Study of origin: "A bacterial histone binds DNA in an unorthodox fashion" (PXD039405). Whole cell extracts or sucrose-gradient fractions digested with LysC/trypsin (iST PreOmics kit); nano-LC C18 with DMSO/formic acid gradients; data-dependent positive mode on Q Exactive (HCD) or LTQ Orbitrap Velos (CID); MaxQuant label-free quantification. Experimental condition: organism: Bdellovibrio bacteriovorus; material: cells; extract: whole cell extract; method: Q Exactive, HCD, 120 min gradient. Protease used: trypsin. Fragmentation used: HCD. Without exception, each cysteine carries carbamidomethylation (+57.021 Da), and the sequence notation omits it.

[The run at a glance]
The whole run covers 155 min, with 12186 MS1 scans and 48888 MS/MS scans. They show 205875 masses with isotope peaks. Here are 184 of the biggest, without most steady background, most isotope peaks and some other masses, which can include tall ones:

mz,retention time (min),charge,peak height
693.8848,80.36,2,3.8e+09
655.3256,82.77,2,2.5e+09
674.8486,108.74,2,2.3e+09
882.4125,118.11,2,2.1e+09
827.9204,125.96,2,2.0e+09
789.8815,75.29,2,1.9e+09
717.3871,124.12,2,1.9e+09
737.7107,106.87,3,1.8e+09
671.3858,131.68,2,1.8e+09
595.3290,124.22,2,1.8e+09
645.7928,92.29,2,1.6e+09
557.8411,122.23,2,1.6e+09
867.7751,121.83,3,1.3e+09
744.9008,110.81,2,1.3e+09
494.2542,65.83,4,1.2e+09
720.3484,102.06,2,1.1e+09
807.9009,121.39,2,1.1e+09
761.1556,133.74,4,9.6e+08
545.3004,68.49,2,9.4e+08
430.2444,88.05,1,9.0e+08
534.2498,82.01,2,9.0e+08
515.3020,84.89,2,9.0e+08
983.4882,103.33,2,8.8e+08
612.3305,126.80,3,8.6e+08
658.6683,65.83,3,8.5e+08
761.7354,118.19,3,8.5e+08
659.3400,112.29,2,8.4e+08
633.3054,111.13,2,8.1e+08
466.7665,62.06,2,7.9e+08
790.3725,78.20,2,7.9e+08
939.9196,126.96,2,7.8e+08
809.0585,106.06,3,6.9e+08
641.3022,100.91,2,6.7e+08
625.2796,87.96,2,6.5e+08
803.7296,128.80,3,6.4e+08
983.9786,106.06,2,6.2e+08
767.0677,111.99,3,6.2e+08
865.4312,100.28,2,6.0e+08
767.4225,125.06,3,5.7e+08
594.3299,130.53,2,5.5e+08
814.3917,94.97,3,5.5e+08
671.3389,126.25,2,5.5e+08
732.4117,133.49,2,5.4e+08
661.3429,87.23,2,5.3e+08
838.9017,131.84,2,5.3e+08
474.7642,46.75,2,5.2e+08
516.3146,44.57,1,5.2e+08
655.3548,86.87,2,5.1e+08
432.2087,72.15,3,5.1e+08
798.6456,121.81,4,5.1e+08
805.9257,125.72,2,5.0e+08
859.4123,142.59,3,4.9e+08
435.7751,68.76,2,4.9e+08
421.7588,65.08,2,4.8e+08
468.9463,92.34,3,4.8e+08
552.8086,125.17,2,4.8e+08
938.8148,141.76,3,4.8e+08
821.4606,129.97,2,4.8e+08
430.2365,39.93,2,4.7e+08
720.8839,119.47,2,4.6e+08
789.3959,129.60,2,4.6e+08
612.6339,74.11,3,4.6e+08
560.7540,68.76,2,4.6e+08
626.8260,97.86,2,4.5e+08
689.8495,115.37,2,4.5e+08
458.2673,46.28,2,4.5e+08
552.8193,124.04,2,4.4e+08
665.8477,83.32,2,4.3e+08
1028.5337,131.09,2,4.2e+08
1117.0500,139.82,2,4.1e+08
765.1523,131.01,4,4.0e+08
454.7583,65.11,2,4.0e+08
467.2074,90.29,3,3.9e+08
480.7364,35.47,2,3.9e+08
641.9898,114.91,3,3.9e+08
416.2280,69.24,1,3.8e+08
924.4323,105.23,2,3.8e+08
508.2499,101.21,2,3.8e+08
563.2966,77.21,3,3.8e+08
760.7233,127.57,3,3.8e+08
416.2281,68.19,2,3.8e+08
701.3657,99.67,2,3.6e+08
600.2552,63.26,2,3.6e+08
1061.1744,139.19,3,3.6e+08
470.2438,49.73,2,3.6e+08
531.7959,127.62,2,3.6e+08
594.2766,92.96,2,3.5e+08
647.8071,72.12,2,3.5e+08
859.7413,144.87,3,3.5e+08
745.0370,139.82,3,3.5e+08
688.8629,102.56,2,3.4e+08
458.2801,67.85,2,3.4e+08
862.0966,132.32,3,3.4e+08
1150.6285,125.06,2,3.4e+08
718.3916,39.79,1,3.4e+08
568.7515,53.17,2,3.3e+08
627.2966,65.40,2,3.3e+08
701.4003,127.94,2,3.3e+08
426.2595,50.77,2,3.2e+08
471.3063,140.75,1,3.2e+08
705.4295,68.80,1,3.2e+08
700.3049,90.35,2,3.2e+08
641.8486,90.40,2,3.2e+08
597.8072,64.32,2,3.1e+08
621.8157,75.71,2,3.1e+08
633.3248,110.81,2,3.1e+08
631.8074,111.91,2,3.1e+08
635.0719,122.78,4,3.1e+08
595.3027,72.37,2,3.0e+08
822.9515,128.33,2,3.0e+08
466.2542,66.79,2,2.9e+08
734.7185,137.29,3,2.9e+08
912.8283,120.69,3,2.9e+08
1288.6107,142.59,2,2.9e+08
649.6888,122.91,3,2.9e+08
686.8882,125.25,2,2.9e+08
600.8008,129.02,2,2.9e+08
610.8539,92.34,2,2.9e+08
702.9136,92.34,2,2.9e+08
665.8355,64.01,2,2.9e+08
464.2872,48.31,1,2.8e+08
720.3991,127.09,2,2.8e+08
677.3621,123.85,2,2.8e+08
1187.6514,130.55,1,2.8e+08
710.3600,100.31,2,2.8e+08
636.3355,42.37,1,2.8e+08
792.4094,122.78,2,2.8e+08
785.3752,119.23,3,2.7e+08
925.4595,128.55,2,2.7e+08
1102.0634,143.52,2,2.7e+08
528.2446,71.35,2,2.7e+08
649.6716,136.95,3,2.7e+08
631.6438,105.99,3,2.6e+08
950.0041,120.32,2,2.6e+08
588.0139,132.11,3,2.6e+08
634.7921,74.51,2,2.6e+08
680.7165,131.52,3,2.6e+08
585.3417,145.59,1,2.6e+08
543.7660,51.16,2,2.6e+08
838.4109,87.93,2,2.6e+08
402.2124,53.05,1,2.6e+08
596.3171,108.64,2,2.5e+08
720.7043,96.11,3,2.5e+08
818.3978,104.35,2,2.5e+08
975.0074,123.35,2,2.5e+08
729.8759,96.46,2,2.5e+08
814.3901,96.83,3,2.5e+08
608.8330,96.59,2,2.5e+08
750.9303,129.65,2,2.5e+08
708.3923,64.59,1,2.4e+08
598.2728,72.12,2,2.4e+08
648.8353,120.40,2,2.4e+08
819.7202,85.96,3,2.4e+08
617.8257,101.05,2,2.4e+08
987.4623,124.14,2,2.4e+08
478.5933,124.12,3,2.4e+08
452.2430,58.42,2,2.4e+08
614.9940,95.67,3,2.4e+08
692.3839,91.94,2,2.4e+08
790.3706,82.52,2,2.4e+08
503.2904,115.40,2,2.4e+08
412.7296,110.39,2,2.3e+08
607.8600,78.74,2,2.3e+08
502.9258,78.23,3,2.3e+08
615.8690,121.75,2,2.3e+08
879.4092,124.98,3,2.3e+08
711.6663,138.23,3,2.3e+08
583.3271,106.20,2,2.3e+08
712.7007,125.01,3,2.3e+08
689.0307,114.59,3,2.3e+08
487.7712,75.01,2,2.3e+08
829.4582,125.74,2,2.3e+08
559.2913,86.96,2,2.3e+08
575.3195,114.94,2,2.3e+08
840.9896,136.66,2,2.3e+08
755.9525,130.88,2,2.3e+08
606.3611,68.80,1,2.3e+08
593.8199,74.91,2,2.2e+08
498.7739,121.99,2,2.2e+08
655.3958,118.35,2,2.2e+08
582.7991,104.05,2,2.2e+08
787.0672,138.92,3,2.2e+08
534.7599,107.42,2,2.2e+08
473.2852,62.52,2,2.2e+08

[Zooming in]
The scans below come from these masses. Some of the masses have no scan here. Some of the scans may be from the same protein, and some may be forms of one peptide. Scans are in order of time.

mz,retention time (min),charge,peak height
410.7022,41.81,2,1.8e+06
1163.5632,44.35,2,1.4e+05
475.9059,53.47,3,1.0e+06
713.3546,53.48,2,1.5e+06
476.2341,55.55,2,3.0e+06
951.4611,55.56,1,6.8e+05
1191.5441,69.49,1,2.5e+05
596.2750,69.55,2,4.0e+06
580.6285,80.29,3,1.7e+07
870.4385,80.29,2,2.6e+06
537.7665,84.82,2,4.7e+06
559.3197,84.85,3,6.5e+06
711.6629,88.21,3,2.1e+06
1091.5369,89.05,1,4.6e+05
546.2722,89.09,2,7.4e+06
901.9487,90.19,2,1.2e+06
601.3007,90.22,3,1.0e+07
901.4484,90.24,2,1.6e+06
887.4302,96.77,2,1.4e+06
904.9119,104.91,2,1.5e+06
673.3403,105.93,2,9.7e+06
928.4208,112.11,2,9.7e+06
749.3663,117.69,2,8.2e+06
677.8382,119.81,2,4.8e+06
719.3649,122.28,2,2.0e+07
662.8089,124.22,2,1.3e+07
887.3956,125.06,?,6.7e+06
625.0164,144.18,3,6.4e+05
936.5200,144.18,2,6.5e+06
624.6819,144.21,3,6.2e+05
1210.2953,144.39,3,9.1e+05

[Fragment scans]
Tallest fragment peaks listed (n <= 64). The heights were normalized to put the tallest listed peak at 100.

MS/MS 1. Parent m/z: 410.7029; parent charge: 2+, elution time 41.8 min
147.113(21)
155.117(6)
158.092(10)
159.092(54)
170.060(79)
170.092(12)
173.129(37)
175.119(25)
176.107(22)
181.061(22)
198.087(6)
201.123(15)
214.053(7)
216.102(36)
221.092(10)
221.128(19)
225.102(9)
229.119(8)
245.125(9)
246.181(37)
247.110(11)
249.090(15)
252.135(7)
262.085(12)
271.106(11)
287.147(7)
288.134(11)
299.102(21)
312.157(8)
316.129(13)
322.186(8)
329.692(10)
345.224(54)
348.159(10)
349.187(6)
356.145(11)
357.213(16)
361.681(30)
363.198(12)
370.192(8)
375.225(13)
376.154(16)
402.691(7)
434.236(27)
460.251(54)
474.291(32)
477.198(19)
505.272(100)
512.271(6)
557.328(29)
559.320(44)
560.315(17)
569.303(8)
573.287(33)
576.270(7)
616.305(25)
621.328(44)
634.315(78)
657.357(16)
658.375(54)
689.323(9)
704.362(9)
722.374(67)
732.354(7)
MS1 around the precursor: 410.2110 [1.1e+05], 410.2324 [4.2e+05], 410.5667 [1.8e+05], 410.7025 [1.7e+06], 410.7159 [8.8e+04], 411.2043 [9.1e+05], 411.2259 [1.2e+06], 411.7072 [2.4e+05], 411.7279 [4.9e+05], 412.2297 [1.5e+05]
ID: WEAATSR, probability 99%
Source protein: Proline iminopeptidase (pip, Q6MHR0)
Annotated peaks:
mz,ion
158.092,y1-NH3
159.092,W immonium
175.119,y1
245.125,y2-NH3
288.134,a2
316.129,b2
363.198,y3
434.236,y4
505.272,y5
616.305,y6-H2O
634.315,y6
Probably co-isolated: VTM(ox)VEVK [z=2] - y1 147.113, b2 201.123, y2 246.181, b3 348.159, y3 375.225, y4 474.291, b5 576.270, y5 621.328, y6 722.374

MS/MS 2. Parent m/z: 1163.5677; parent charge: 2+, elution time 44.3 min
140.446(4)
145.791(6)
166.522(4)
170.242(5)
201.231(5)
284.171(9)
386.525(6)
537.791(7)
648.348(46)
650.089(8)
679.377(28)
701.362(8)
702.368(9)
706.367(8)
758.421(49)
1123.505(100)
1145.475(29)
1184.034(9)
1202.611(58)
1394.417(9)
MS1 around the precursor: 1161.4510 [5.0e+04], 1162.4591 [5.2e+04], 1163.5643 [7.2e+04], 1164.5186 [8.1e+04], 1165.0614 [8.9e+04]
ID: not identified

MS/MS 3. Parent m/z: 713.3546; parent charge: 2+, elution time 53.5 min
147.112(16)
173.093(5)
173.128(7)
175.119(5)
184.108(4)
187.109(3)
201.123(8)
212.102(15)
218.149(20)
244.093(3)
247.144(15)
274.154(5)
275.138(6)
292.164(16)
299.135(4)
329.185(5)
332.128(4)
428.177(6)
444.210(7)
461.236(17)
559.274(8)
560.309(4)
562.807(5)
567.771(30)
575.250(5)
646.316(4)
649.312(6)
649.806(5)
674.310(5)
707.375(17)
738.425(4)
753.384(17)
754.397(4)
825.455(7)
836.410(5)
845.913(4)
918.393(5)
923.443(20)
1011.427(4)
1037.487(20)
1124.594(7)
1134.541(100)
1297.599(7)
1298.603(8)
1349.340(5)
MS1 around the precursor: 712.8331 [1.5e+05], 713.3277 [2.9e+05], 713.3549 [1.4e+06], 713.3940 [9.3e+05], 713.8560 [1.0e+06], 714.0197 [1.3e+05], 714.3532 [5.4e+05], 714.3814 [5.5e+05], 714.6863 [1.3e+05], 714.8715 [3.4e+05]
ID: KYPNSEFVNEAK, probability 99%
Source protein: Competence protein ComL (comL, Q6MRG1)
Annotated peaks:
mz,ion
147.112,y1
184.108,internal-PN-CO
201.123,y2-NH3
212.102,internal-PN
218.149,y2
244.093,internal-NE
247.144,internal-FV
274.154,b2-H2O
275.138,b2-NH3
292.164,b2
299.135,internal-PNS
329.185,y3-H2O
428.177,internal-PNSE
444.210,y4-NH3
461.236,y4
560.309,y5
567.771,y10^2
649.312,y11^2
674.310,internal-PNSEFV
707.375,y6
836.410,y7
923.443,y8
1037.487,y9
1134.541,y10
1297.599,y11
1298.603,y11 iso1

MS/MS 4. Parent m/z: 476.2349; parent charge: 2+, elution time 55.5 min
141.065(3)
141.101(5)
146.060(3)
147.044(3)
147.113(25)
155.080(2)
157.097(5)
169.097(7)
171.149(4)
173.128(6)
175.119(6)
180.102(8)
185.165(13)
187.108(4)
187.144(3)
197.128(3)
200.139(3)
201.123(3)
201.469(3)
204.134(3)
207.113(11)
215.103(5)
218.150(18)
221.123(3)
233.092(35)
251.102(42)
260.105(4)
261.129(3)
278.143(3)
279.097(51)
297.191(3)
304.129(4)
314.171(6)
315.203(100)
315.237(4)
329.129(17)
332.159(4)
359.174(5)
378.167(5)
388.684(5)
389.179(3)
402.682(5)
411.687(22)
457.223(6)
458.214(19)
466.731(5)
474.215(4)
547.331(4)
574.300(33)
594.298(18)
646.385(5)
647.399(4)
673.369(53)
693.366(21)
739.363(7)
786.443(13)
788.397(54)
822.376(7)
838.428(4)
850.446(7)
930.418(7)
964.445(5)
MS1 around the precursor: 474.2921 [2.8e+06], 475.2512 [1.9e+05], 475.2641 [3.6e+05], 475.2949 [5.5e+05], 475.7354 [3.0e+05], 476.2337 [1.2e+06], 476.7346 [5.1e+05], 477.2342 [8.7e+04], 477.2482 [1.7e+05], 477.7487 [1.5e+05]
ID: YDVVCPAK, probability 99%
Source protein: Proline iminopeptidase (pip, Q6MHR0)
Annotated peaks:
mz,ion
141.101,internal-PA-CO
147.113,y1
169.097,internal-PA
187.108,internal-DV-CO
200.139,y2-H2O
201.123,y2-NH3
215.103,internal-DV
218.150,y2
251.102,a2
260.105,internal-VC
279.097,b2
297.191,y3-H2O
314.171,internal-DVV
315.203,y3
329.129,internal-CPA
359.174,internal-VVC
378.167,b3
457.223,y4-H2O
574.300,y5
673.369,y6
788.397,y7

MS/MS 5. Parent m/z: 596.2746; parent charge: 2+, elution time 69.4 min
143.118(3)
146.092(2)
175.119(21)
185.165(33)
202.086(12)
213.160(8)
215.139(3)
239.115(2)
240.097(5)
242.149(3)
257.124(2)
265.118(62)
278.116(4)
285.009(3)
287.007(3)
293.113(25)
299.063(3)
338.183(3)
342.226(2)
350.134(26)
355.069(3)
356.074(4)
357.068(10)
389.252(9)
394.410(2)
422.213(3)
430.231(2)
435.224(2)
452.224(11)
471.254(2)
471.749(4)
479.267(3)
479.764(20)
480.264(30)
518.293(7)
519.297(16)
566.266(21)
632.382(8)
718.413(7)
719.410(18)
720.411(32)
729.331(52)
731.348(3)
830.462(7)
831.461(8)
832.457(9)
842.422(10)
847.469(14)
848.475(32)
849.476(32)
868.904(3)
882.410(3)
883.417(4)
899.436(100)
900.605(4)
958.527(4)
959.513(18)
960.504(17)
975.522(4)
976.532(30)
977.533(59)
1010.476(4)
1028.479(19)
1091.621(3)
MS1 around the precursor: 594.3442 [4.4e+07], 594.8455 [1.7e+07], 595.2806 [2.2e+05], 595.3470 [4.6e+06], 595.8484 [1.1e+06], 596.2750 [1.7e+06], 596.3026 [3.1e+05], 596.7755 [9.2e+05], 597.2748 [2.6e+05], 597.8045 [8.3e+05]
ID: YEGLYNNYR, probability 99%
Source protein: Competence protein ComL (comL, Q6MRG1)
Annotated peaks:
mz,ion
175.119,y1
265.118,a2
278.116,internal-YN
293.113,b2
338.183,y2
350.134,b3
452.224,y3
566.266,y4
729.331,y5
842.422,y6
882.410,y7-NH3
883.417,y7-NH3 iso1
899.436,y7
1010.476,y8-H2O
1028.479,y8

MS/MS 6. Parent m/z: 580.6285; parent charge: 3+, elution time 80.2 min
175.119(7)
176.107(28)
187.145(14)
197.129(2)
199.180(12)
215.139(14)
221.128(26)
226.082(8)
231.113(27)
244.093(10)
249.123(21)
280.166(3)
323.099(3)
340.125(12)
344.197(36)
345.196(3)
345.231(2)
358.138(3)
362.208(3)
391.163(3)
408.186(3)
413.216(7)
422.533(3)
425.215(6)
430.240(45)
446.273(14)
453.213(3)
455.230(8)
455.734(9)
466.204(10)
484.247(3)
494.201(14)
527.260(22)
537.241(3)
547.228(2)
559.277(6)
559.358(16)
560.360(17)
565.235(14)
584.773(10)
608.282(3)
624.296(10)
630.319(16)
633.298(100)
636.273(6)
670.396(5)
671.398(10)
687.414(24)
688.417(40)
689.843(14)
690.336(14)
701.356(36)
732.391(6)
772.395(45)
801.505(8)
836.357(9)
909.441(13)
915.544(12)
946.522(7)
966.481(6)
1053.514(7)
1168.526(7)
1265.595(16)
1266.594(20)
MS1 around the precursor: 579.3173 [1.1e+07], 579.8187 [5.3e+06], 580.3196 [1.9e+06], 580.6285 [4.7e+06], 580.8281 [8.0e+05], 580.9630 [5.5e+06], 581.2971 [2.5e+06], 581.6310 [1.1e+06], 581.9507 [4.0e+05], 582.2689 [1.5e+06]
ID: FTIIPDSGHAAAEPGTR, probability 99%
Source protein: Proline iminopeptidase (pip, Q6MHR0)
Annotated peaks:
mz,ion
175.119,y1
187.145,internal-TI-CO
197.129,internal-TI-H2O
215.139,internal-TI
221.128,a2
231.113,b2-H2O
249.123,b2
344.197,b3-H2O
362.208,b3
413.216,y4-NH3
430.240,y4
455.230,y9^2
455.734,y9^2 iso1
494.201,internal-PDSGH
527.260,y11^2
559.277,y5
565.235,internal-PDSGHA
584.773,y12^2
624.296,y13-H2O^2
630.319,y6
633.298,y13^2
689.843,y14^2
701.356,y7
772.395,y8
909.441,y9
966.481,y10
1053.514,y11
1168.526,y12
1265.595,y13
1266.594,y13 iso1
Probably co-isolated: ENNIQLTGLR [z=2] - b2 244.093, b3 358.138, y4 446.273, y5 559.358, y6 687.414

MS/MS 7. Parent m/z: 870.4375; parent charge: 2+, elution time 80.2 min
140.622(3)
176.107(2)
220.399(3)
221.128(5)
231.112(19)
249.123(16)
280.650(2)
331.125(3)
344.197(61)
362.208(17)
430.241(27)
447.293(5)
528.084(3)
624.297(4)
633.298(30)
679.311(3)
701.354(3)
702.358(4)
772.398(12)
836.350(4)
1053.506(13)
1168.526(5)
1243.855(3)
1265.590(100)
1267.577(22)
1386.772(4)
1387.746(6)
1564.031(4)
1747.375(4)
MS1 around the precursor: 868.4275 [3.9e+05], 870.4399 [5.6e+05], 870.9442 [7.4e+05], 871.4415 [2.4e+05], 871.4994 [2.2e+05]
The same neutral mass as scan 6, at another charge and at about the same time. Shared peaks include scan 6's b3, y4, y7, y8, y11, y12, y13 and y13^2.
ID: FTIIPDSGHAAAEPGTR, probability 99%
Source protein: Proline iminopeptidase (pip, Q6MHR0)
Annotated peaks:
mz,ion
221.128,a2
231.112,b2-H2O
249.123,b2
344.197,b3-H2O
362.208,b3
430.241,y4
624.297,y13-H2O^2
633.298,y13^2
701.354,y7
772.398,y8
1053.506,y11
1168.526,y12
1265.590,y13

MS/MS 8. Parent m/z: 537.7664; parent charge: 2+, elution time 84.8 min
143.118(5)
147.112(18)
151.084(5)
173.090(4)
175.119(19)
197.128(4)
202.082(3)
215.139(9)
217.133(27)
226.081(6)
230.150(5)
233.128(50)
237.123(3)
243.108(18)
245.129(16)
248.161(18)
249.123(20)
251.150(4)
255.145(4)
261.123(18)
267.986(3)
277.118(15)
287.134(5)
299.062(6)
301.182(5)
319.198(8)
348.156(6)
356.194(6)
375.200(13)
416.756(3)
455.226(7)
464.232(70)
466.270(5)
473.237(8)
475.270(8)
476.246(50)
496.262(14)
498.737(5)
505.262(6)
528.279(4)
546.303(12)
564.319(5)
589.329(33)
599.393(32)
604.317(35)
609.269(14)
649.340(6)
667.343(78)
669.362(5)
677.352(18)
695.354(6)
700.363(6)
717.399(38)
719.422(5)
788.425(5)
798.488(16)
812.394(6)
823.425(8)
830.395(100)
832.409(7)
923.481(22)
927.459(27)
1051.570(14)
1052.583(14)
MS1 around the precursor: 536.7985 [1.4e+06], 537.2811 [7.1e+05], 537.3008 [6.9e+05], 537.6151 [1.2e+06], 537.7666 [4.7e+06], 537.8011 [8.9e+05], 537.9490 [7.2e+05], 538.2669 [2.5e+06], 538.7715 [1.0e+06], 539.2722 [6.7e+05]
ID: FPYSNFATK, probability 99%
Source protein: Competence protein ComL (comL, Q6MRG1)
Annotated peaks:
mz,ion
147.112,y1
202.082,internal-SN
217.133,a2
230.150,y2-H2O
233.128,internal-PY-CO
245.129,b2
248.161,y2
261.123,internal-PY
319.198,y3
348.156,internal-PYS
455.226,y8-H2O^2
464.232,y8^2
466.270,y4
609.269,b5
667.343,y6
812.394,y7-H2O
927.459,y8
Probably co-isolated: EILHAMQAQITAER [z=3] - y1 175.119, y3 375.200, y4 476.246, y5 589.329, b6 695.354, y7 788.425

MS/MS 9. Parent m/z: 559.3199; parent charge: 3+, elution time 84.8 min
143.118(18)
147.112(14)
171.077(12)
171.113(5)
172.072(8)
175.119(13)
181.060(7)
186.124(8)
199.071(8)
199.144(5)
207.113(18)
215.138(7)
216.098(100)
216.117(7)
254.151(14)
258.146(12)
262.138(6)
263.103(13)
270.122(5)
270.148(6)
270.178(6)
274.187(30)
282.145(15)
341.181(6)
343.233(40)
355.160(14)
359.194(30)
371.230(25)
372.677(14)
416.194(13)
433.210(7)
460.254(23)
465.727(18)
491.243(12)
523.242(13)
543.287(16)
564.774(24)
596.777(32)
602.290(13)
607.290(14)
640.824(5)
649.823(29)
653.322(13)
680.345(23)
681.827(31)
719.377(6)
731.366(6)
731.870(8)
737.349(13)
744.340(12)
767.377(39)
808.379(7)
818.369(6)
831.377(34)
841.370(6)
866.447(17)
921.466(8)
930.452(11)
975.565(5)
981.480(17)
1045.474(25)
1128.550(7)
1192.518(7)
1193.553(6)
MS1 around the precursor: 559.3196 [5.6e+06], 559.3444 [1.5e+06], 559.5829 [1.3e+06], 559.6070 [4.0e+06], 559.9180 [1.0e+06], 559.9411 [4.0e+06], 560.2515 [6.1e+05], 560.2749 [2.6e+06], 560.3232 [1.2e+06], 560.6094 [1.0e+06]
ID: not identified

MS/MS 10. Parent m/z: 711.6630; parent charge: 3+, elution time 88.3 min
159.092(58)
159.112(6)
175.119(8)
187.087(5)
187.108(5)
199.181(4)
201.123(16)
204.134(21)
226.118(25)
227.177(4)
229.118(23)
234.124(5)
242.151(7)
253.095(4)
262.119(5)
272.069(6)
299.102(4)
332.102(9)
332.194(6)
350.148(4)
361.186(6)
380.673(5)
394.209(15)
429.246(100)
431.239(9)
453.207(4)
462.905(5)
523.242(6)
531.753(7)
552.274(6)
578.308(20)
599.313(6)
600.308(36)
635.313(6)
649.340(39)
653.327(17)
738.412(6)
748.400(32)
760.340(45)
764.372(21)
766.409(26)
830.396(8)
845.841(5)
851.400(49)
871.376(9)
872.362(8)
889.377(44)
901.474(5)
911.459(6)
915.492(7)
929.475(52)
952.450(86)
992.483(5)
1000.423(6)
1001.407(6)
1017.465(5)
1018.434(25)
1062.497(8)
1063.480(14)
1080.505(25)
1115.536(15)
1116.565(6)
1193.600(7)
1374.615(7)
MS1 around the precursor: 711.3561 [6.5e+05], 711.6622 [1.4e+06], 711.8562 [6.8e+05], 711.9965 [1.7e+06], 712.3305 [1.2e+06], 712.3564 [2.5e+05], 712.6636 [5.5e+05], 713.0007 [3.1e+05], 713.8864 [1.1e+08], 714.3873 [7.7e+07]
ID: VSDIHTLYWEECGNPQGK, probability 99%
Source protein: Proline iminopeptidase (pip, Q6MHR0)
Annotated peaks:
mz,ion
159.092,W immonium
159.112,a2
187.108,b2
201.123,internal-DI-CO
204.134,y2
226.118,internal-PQ
229.118,internal-DI
332.102,internal-CGN
332.194,y3
350.148,internal-YW
380.673,y7^2
429.246,y4
453.207,internal-SDIH
552.274,b5
600.308,y6
635.313,b6-H2O
653.327,b6
738.412,a7
748.400,b7-H2O
760.340,y7
766.409,b7
871.376,y8-H2O
872.362,y8-NH3
889.377,y8
901.474,a8
911.459,b8-H2O
929.475,b8
1000.423,y9-H2O
1001.407,y9-NH3
1017.465,y17^2
1018.434,y9
1115.536,b9

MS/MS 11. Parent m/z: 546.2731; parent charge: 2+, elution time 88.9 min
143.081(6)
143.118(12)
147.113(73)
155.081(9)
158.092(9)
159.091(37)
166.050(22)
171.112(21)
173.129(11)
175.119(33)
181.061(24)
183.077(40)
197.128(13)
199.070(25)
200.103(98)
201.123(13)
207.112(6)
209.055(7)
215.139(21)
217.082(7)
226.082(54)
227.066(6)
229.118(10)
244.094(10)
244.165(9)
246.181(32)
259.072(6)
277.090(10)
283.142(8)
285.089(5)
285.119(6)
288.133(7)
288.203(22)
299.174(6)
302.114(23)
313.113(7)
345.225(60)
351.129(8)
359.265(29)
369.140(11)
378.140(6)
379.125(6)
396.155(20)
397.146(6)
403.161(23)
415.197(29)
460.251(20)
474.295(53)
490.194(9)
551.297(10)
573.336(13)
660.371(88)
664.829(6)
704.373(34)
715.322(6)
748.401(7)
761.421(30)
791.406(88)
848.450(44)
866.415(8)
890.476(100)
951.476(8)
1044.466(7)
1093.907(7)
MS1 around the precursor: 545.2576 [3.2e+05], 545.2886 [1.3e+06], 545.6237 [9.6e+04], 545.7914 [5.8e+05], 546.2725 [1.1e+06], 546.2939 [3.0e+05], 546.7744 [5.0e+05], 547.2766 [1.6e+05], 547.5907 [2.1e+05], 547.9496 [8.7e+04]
ID: ENSTWDLVK, probability 99%
Source protein: Proline iminopeptidase (pip, Q6MHR0)
Annotated peaks:
mz,ion
147.113,y1
159.091,W immonium
226.082,b2-H2O
227.066,b2-NH3
244.094,b2
246.181,y2
313.113,b3-H2O
359.265,y3
403.161,internal-TWD
415.197,internal-WDL
474.295,y4
490.194,internal-STWD
660.371,y5
761.421,y6
848.450,y7
Probably co-isolated: AQVSMLDGIR [z=2] - y1 175.119, b2 200.103, y2 288.203, b3 299.174, y3 345.225, y4 460.251, y5 573.336, y6 704.373, y7 791.406, y8 890.476

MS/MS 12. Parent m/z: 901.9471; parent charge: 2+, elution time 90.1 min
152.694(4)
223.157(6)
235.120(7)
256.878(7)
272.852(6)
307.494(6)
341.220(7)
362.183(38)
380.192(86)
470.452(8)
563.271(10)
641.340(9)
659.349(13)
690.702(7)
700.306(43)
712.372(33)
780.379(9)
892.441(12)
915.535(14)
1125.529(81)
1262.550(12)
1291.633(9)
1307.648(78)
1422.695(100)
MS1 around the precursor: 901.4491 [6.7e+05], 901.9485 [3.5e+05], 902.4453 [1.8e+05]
ID: ELHPTVPNSDYVQFR at M+1, probability 90%
Source protein: Competence protein ComL (comL, Q6MRG1)
Annotated peaks:
mz,ion
235.120,internal-HP
362.183,b3-H2O
380.192,b3
563.271,y9^2
659.349,b6-H2O
712.372,y5
780.379,y13^2
892.441,precursor-H2O^2
1125.529,y9
1422.695,y12

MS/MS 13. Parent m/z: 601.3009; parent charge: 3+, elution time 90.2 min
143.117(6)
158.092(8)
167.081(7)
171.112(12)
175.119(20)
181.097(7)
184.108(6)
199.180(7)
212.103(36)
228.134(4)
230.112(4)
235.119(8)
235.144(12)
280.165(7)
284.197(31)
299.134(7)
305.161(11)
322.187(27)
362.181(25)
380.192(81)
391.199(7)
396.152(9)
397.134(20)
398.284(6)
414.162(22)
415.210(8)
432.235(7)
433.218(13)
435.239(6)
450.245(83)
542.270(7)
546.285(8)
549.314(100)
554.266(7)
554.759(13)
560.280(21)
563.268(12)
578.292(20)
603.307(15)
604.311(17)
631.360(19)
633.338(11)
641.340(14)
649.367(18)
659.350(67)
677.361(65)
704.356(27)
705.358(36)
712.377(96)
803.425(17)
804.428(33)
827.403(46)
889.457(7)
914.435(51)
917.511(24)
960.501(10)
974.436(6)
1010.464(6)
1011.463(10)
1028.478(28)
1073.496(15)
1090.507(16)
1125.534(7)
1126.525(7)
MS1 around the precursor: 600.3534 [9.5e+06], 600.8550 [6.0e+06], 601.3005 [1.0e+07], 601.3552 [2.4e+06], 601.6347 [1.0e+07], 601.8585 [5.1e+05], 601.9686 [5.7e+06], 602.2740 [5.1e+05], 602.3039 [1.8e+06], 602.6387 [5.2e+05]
ID: ELHPTVPNSDYVQFR, probability 99%
Source protein: Competence protein ComL (comL, Q6MRG1)
Annotated peaks:
mz,ion
158.092,y1-NH3
175.119,y1
184.108,internal-PN-CO
212.103,internal-PN
228.134,internal-VQ
235.119,internal-HP
299.134,internal-PNS
305.161,y2-NH3
322.187,y2
362.181,b3-H2O
380.192,b3
391.199,internal-YVQ
414.162,internal-PNSD
432.235,y3-H2O
433.218,y3-NH3
450.245,y3
549.314,y4
554.266,y9-H2O^2
554.759,y9-NH3^2
560.280,b5-H2O
563.268,y9^2
578.292,b5
649.367,a6
659.350,b6-H2O
677.361,b6
712.377,y5
827.403,y6
914.435,y7
1010.464,y8-H2O
1028.478,y8
1073.496,b10-NH3
1090.507,b10
1125.534,y9

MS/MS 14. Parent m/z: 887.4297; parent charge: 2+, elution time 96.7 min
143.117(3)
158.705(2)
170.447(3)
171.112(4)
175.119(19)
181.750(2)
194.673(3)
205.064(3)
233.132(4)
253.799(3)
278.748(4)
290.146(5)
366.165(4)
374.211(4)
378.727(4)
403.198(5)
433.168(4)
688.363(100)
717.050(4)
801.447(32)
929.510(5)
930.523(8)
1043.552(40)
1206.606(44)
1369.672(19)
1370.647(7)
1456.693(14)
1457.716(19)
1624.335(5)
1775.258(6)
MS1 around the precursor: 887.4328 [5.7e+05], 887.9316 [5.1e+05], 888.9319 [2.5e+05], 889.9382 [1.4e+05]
ID: IGM(ox)SYYNQLPSTIDR, probability 99%
Source protein: Competence protein ComL (comL, Q6MRG1)
Annotated peaks:
mz,ion
143.117,a2
171.112,b2
175.119,y1
205.064,internal-GM(ox)
290.146,y2
688.363,y6
801.447,y7
929.510,y8
1043.552,y9
1206.606,y10
1369.672,y11
1456.693,y12

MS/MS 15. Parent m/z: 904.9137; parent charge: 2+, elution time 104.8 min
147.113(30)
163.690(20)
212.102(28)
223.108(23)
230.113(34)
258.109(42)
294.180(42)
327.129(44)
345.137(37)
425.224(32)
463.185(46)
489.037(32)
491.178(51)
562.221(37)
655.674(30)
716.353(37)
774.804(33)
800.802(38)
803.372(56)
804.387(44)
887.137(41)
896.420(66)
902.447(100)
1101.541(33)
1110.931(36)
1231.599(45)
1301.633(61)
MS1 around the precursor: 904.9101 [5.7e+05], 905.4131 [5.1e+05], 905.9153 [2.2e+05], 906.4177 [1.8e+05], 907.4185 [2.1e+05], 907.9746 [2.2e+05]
ID: QESYAEAQVSYQMFK, probability 99%
Source protein: Competence protein ComL (comL, Q6MRG1)
Annotated peaks:
mz,ion
147.113,y1
230.113,a2
258.109,b2
294.180,y2
327.129,b3-H2O
345.137,b3
425.224,y3
491.178,b4-NH3
562.221,b5-NH3
716.353,y5
803.372,y6
902.447,y7
1101.541,y9
1301.633,y11

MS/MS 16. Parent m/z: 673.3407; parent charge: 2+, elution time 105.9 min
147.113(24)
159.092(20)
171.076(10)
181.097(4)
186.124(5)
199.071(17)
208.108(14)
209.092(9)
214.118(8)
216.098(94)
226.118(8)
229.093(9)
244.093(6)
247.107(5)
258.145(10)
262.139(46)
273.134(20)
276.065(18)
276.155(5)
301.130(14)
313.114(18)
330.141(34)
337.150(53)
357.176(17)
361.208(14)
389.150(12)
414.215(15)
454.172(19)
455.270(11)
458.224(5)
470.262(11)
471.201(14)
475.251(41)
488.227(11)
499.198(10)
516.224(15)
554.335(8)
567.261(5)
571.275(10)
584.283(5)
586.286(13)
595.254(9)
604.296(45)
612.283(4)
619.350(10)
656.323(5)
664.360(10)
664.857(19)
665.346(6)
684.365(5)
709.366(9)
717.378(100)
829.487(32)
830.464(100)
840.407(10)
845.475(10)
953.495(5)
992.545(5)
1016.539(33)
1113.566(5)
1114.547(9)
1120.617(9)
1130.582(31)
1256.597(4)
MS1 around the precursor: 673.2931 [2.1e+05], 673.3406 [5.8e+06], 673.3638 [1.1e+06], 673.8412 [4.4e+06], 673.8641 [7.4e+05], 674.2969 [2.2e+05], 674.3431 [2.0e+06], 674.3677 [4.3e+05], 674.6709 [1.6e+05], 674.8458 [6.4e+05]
ID: TNNWLLENVDK, probability 99%
Source protein: Proline iminopeptidase (pip, Q6MHR0)
Annotated peaks:
mz,ion
147.113,y1
159.092,W immonium
186.124,internal-NV-CO
199.071,b2-NH3
214.118,internal-NV
216.098,b2
229.093,internal-NN
244.093,internal-EN
262.139,y2
273.134,internal-NW-CO
301.130,internal-NW
313.114,b3-NH3
330.141,b3
357.176,internal-LEN
361.208,y3
414.215,internal-NWL
458.224,y4-NH3
470.262,internal-LLEN
475.251,y4
488.227,a4
499.198,b4-NH3
516.224,b4
586.286,y5-H2O
604.296,y5
612.283,b5-NH3
717.378,y6
830.464,y7
1016.539,y8
1113.566,y9-NH3
1130.582,y9

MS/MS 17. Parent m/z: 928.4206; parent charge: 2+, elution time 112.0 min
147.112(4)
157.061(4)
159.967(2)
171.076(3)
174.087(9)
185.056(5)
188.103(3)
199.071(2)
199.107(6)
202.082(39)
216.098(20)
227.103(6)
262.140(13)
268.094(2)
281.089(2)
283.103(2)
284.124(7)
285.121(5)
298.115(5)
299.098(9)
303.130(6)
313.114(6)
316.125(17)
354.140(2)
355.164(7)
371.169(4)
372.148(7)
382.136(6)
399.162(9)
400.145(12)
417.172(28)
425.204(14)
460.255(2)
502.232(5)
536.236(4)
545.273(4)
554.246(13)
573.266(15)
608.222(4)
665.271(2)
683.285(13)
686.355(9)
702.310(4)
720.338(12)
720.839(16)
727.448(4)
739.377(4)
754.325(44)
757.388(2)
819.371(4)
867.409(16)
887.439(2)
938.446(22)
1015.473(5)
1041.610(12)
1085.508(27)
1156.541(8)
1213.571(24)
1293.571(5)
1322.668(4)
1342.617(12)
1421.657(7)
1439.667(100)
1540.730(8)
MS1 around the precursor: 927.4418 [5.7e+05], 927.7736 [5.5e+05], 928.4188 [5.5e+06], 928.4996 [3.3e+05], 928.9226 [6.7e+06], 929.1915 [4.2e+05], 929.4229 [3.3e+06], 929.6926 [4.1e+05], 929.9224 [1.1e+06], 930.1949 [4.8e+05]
ID: NSNTPEGAFAIAEEYDK, probability 99%
Source protein: Competence protein ComL (comL, Q6MRG1)
Annotated peaks:
mz,ion
147.112,y1
174.087,a2
185.056,b2-NH3
188.103,internal-NT-CO
199.107,internal-TP
202.082,b2
216.098,internal-NT
227.103,internal-PE
262.140,y2
284.124,internal-PEG
285.121,internal-SNT-H2O
298.115,b3-H2O
299.098,b3-NH3
303.130,internal-SNT
316.125,b3
355.164,internal-PEGA
399.162,b4-H2O
400.145,b4-NH3
417.172,b4
425.204,y3
502.232,internal-PEGAF
536.236,y4-H2O
554.246,y4
573.266,internal-PEGAFA
665.271,y5-H2O
683.285,y5
720.338,y13^2
720.839,y13^2 iso1
754.325,y6
819.371,y15-NH3^2
867.409,y7
938.446,y8
1085.508,y9
1156.541,y10
1213.571,y11
1342.617,y12
1421.657,y13-H2O
1439.667,y13

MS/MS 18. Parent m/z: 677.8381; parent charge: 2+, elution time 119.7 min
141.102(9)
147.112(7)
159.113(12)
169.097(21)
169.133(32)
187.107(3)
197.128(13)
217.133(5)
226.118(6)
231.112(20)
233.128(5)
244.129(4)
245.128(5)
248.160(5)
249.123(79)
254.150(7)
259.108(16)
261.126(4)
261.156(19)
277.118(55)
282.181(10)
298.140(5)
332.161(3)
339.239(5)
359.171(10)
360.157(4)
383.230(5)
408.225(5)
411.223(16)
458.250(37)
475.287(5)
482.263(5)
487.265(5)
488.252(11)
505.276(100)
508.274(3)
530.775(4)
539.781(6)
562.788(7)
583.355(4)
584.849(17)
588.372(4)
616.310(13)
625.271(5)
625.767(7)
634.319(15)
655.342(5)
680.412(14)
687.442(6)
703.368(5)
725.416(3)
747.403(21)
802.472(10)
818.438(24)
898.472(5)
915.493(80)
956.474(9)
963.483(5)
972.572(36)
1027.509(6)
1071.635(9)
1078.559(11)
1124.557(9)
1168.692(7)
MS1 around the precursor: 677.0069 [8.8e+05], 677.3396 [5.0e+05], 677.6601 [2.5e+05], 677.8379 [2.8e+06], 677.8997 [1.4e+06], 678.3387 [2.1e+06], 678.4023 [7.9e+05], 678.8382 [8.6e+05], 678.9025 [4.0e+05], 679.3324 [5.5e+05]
ID: EFYPALEPFNK, probability 99%
Source protein: Proline iminopeptidase (pip, Q6MHR0)
Annotated peaks:
mz,ion
141.102,internal-PA-CO
147.112,y1
169.097,internal-PA
217.133,internal-PF-CO
244.129,y2-NH3
245.128,internal-PF
249.123,a2
259.108,b2-H2O
261.156,y2
277.118,b2
282.181,internal-PAL
332.161,internal-YPA
359.171,internal-PFN
408.225,y3
411.223,internal-PALE
458.250,y8^2
487.265,y4-H2O
488.252,y4-NH3
505.276,y4
508.274,internal-PALEP
530.775,y9-H2O^2
539.781,y9^2
616.310,y5-H2O
634.319,y5
655.342,internal-PALEPF
747.403,y6
818.438,y7
898.472,y8-NH3
915.493,y8
1078.559,y9
Probably co-isolated: SVPVGLDVLQVTK [z=2] - b2 187.107, y2 248.160, b4 383.230, y4 475.287, y5 588.372, y6 687.442, y9 972.572, y10 1071.635, y11 1168.692

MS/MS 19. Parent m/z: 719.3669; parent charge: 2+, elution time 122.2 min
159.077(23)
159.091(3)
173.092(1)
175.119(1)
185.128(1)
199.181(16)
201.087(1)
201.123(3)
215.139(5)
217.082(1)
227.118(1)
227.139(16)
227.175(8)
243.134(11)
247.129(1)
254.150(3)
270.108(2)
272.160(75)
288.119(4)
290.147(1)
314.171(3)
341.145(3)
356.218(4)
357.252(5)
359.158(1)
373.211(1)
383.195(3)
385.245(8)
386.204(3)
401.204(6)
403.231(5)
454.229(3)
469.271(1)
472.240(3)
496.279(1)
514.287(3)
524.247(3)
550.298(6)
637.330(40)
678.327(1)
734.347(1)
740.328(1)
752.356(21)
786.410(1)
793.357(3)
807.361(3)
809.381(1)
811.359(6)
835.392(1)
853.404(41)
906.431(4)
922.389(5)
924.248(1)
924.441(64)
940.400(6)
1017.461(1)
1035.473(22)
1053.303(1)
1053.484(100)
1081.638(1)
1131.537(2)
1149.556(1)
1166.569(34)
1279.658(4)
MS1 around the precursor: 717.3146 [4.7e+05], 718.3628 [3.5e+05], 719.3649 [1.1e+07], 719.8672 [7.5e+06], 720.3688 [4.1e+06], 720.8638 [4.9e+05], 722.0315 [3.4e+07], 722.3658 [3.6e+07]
ID: SALIEATDSFRDL, probability 99%
Source protein: Proline iminopeptidase (pip, Q6MHR0)
Annotated peaks:
mz,ion
159.077,b2
173.092,internal-AT
185.128,internal-AL
199.181,internal-LI-CO
201.087,internal-EA
215.139,internal-IE-CO
217.082,internal-TD
227.175,internal-LI
243.134,internal-IE
247.129,y2
254.150,b3-H2O
270.108,internal-ATD-H2O
272.160,b3
288.119,internal-ATD
314.171,internal-IEA
356.218,internal-LIE
357.252,a4
385.245,b4
386.204,y3-NH3
403.231,y3
496.279,b5-H2O
514.287,b5
550.298,y4
637.330,y5
734.347,y6-H2O
752.356,y6
835.392,y7-H2O
853.404,y7
906.431,y8-H2O
924.441,y8
1035.473,y9-H2O
1053.484,y9
1166.569,y10
1279.658,y11

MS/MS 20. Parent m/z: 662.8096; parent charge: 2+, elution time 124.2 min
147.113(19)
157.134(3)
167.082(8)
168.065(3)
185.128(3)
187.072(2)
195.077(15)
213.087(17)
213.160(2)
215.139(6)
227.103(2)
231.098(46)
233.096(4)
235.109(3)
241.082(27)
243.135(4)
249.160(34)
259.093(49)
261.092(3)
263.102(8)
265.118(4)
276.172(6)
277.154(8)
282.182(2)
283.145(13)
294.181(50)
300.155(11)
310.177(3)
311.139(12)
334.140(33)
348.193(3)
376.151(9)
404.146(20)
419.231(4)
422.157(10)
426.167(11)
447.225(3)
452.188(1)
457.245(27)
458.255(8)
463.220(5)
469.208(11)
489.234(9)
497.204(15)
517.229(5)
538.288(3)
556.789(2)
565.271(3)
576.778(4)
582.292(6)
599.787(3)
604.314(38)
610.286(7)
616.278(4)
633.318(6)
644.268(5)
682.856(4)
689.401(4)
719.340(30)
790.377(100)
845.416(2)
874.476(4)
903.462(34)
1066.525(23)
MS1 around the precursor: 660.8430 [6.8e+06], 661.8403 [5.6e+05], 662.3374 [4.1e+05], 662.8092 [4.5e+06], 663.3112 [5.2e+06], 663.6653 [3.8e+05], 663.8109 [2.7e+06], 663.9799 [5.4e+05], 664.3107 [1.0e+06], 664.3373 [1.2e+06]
ID: EEYIADFYFK, probability 99%
Source protein: Competence protein ComL (comL, Q6MRG1)
Annotated peaks:
mz,ion
147.113,y1
157.134,internal-IA-CO
185.128,internal-IA
187.072,internal-AD
231.098,a2
235.109,internal-DF-CO
241.082,b2-H2O
259.093,b2
263.102,internal-DF
276.172,y2-H2O
277.154,y2-NH3
283.145,internal-FY-CO
294.181,y2
300.155,internal-IAD
311.139,internal-FY
334.140,internal-ADF
348.193,internal-YIA
404.146,b3-H2O
422.157,b3
426.167,internal-DFY
447.225,internal-IADF
457.245,y3
463.220,internal-YIAD
497.204,internal-ADFY
517.229,b4-H2O
604.314,y4
719.340,y5
790.377,y6
903.462,y7
1066.525,y8

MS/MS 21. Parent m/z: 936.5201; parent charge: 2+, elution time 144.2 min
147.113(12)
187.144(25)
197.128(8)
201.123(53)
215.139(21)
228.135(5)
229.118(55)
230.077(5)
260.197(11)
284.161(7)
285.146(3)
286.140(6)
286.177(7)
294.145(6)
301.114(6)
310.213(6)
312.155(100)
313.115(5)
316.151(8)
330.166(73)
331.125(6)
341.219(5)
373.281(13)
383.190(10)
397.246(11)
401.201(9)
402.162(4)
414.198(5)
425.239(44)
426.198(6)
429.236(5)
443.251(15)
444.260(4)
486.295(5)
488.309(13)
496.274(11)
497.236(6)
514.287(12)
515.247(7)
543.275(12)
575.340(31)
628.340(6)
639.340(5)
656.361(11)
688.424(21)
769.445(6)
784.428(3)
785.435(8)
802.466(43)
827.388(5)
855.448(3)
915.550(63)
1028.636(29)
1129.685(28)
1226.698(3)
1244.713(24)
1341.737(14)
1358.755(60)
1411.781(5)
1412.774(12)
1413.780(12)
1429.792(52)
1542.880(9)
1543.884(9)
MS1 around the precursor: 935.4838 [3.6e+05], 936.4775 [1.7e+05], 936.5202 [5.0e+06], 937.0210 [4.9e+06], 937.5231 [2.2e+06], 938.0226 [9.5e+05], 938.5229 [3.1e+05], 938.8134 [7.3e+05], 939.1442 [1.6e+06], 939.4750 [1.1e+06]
ID: DLTLANDTILNLSDLIK, probability 99%
Source protein: Competence protein ComL (comL, Q6MRG1)
Annotated peaks:
mz,ion
147.113,y1
187.144,internal-LT-CO
197.128,internal-LT-H2O
201.123,a2
215.139,internal-LT
228.135,internal-LN
229.118,b2
230.077,internal-ND
260.197,y2
286.177,internal-TLA
301.114,internal-AND
312.155,b3-H2O
313.115,internal-NDT-H2O
316.151,internal-LSD
330.166,b3
331.125,internal-NDT
341.219,internal-ILN
373.281,y3
402.162,internal-ANDT
414.198,internal-LAND
425.239,b4-H2O
429.236,internal-LSDL
443.251,b4
486.295,a5
488.309,y4
496.274,b5-H2O
514.287,b5
575.340,y5
688.424,y6
785.435,y7-NH3
802.466,y7
915.550,y8
1028.636,y9
1129.685,y10
1226.698,y11-H2O
1244.713,y11
1341.737,y12-NH3
1358.755,y12
1411.781,y13-H2O
1412.774,y13-NH3
1413.780,y13-NH3 iso1
1429.792,y13
1542.880,y14
1543.884,y14 iso1

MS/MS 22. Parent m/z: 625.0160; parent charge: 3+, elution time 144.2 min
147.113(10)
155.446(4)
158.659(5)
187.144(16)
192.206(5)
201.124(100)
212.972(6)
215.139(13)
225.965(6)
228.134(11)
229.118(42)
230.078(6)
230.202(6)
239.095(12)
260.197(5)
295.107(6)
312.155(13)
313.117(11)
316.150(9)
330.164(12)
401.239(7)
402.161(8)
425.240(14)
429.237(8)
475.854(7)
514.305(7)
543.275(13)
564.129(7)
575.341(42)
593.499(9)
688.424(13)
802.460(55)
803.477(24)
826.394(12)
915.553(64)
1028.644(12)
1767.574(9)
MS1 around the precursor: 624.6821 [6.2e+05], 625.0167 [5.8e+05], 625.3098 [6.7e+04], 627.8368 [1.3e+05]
ID: DLTLANDTILNLSDLIK at M+1, probability 99%
Source protein: Competence protein ComL (comL, Q6MRG1)
Annotated peaks:
mz,ion
147.113,y1
187.144,y3^2
201.124,a2
215.139,internal-LT
228.134,internal-LN
229.118,b2
230.078,internal-ND
260.197,y2
312.155,b3-H2O
316.150,internal-LSD
330.164,b3
402.161,internal-ANDT
425.240,b4-H2O
429.237,internal-LSDL
575.341,y5
688.424,y6
802.460,y7
826.394,b8-H2O
915.553,y8
1028.644,y9

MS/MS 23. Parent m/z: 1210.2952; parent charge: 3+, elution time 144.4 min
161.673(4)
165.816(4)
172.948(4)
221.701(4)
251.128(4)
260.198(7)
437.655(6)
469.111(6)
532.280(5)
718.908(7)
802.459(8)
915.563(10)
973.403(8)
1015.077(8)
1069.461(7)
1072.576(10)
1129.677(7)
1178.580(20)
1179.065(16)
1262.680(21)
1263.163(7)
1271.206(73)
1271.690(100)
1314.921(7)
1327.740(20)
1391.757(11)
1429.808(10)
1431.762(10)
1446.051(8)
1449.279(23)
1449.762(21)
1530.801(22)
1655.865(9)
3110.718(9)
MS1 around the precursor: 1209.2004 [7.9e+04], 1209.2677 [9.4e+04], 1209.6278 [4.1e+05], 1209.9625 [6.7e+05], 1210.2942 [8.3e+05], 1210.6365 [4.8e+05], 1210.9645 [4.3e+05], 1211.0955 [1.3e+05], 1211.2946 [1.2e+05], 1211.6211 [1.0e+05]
ID: IGM(ox)SYYN(deam)QLPSTIDRDLTLANDTILNLSDLIK at M+1, probability 45%; else IGM(ox)SYYNQLPSTIDRDLTLANDTILNLSDLIK at M+2, probability 20%; else IGM(ox)SYYNQLPSTIDRDLTLAN(deam)DTILNLSDLIK at M+1, probability 20%
A deamidated peptide is hard to tell from a heavier isotope of the unmodified one.
Source protein: Competence protein ComL (comL, Q6MRG1)
Annotated peaks, assuming the first:
mz,ion
260.198,y2
802.459,y7
915.563,y8
1069.461,b9-H2O
1129.677,y10
1262.680,y23-NH3^2
1271.206,y23^2
1327.740,y24^2
1391.757,y25^2
1429.808,y13
1449.279,y26^2
1530.801,y27^2
1655.865,y29^2

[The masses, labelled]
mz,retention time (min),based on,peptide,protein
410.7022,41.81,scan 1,WEAATSR,pip
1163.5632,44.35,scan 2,unlabelled,-
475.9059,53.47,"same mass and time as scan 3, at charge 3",KYPNSEFVNEAK,comL
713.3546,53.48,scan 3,KYPNSEFVNEAK,comL
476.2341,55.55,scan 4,YDVVCPAK,pip
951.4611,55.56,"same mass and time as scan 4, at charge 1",YDVVCPAK,pip
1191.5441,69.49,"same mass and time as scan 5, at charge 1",YEGLYNNYR,comL
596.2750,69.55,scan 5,YEGLYNNYR,comL
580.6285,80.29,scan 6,FTIIPDSGHAAAEPGTR,pip
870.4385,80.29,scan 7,FTIIPDSGHAAAEPGTR,pip
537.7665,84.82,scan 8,FPYSNFATK,comL
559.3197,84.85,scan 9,unlabelled,-
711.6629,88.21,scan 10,VSDIHTLYWEECGNPQGK,pip
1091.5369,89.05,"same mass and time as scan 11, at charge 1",ENSTWDLVK,pip
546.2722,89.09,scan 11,ENSTWDLVK,pip
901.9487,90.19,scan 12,ELHPTVPNSDYVQFR at M+1,comL
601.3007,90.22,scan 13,ELHPTVPNSDYVQFR,comL
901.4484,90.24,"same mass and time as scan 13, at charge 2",ELHPTVPNSDYVQFR,comL
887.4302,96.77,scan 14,IGM(ox)SYYNQLPSTIDR,comL
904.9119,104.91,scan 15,QESYAEAQVSYQMFK,comL
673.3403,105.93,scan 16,TNNWLLENVDK,pip
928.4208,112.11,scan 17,NSNTPEGAFAIAEEYDK,comL
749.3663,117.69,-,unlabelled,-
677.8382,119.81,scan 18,EFYPALEPFNK,pip
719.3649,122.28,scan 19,SALIEATDSFRDL,pip
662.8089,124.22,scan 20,EEYIADFYFK,comL
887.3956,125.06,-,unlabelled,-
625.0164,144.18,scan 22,DLTLANDTILNLSDLIK at M+1,comL
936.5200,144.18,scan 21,DLTLANDTILNLSDLIK,comL
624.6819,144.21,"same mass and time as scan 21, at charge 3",DLTLANDTILNLSDLIK,comL
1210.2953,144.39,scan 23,IGM(ox)SYYN(deam)QLPSTIDRDLTLANDTILNLSDLIK at M+1 (uncertain),comL

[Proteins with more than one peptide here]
- Scans 1, 4, 6, 7, 10, 11, 16, 18 and 19: 8 peptides of Proline iminopeptidase (pip, Q6MHR0). These scans cover residues 3-13, 18-35, 82-90, 200-206, 242-252, 265-272 and 286-315 of its 315 residues.
- Scans 3, 5, 8, 12, 13, 14, 15, 17, 20, 21, 22 and 23: 10 peptides of Competence protein ComL (comL, Q6MRG1). These scans cover residues 26-42, 60-68, 80-153, 167-176 and 187-195 of its 245 residues.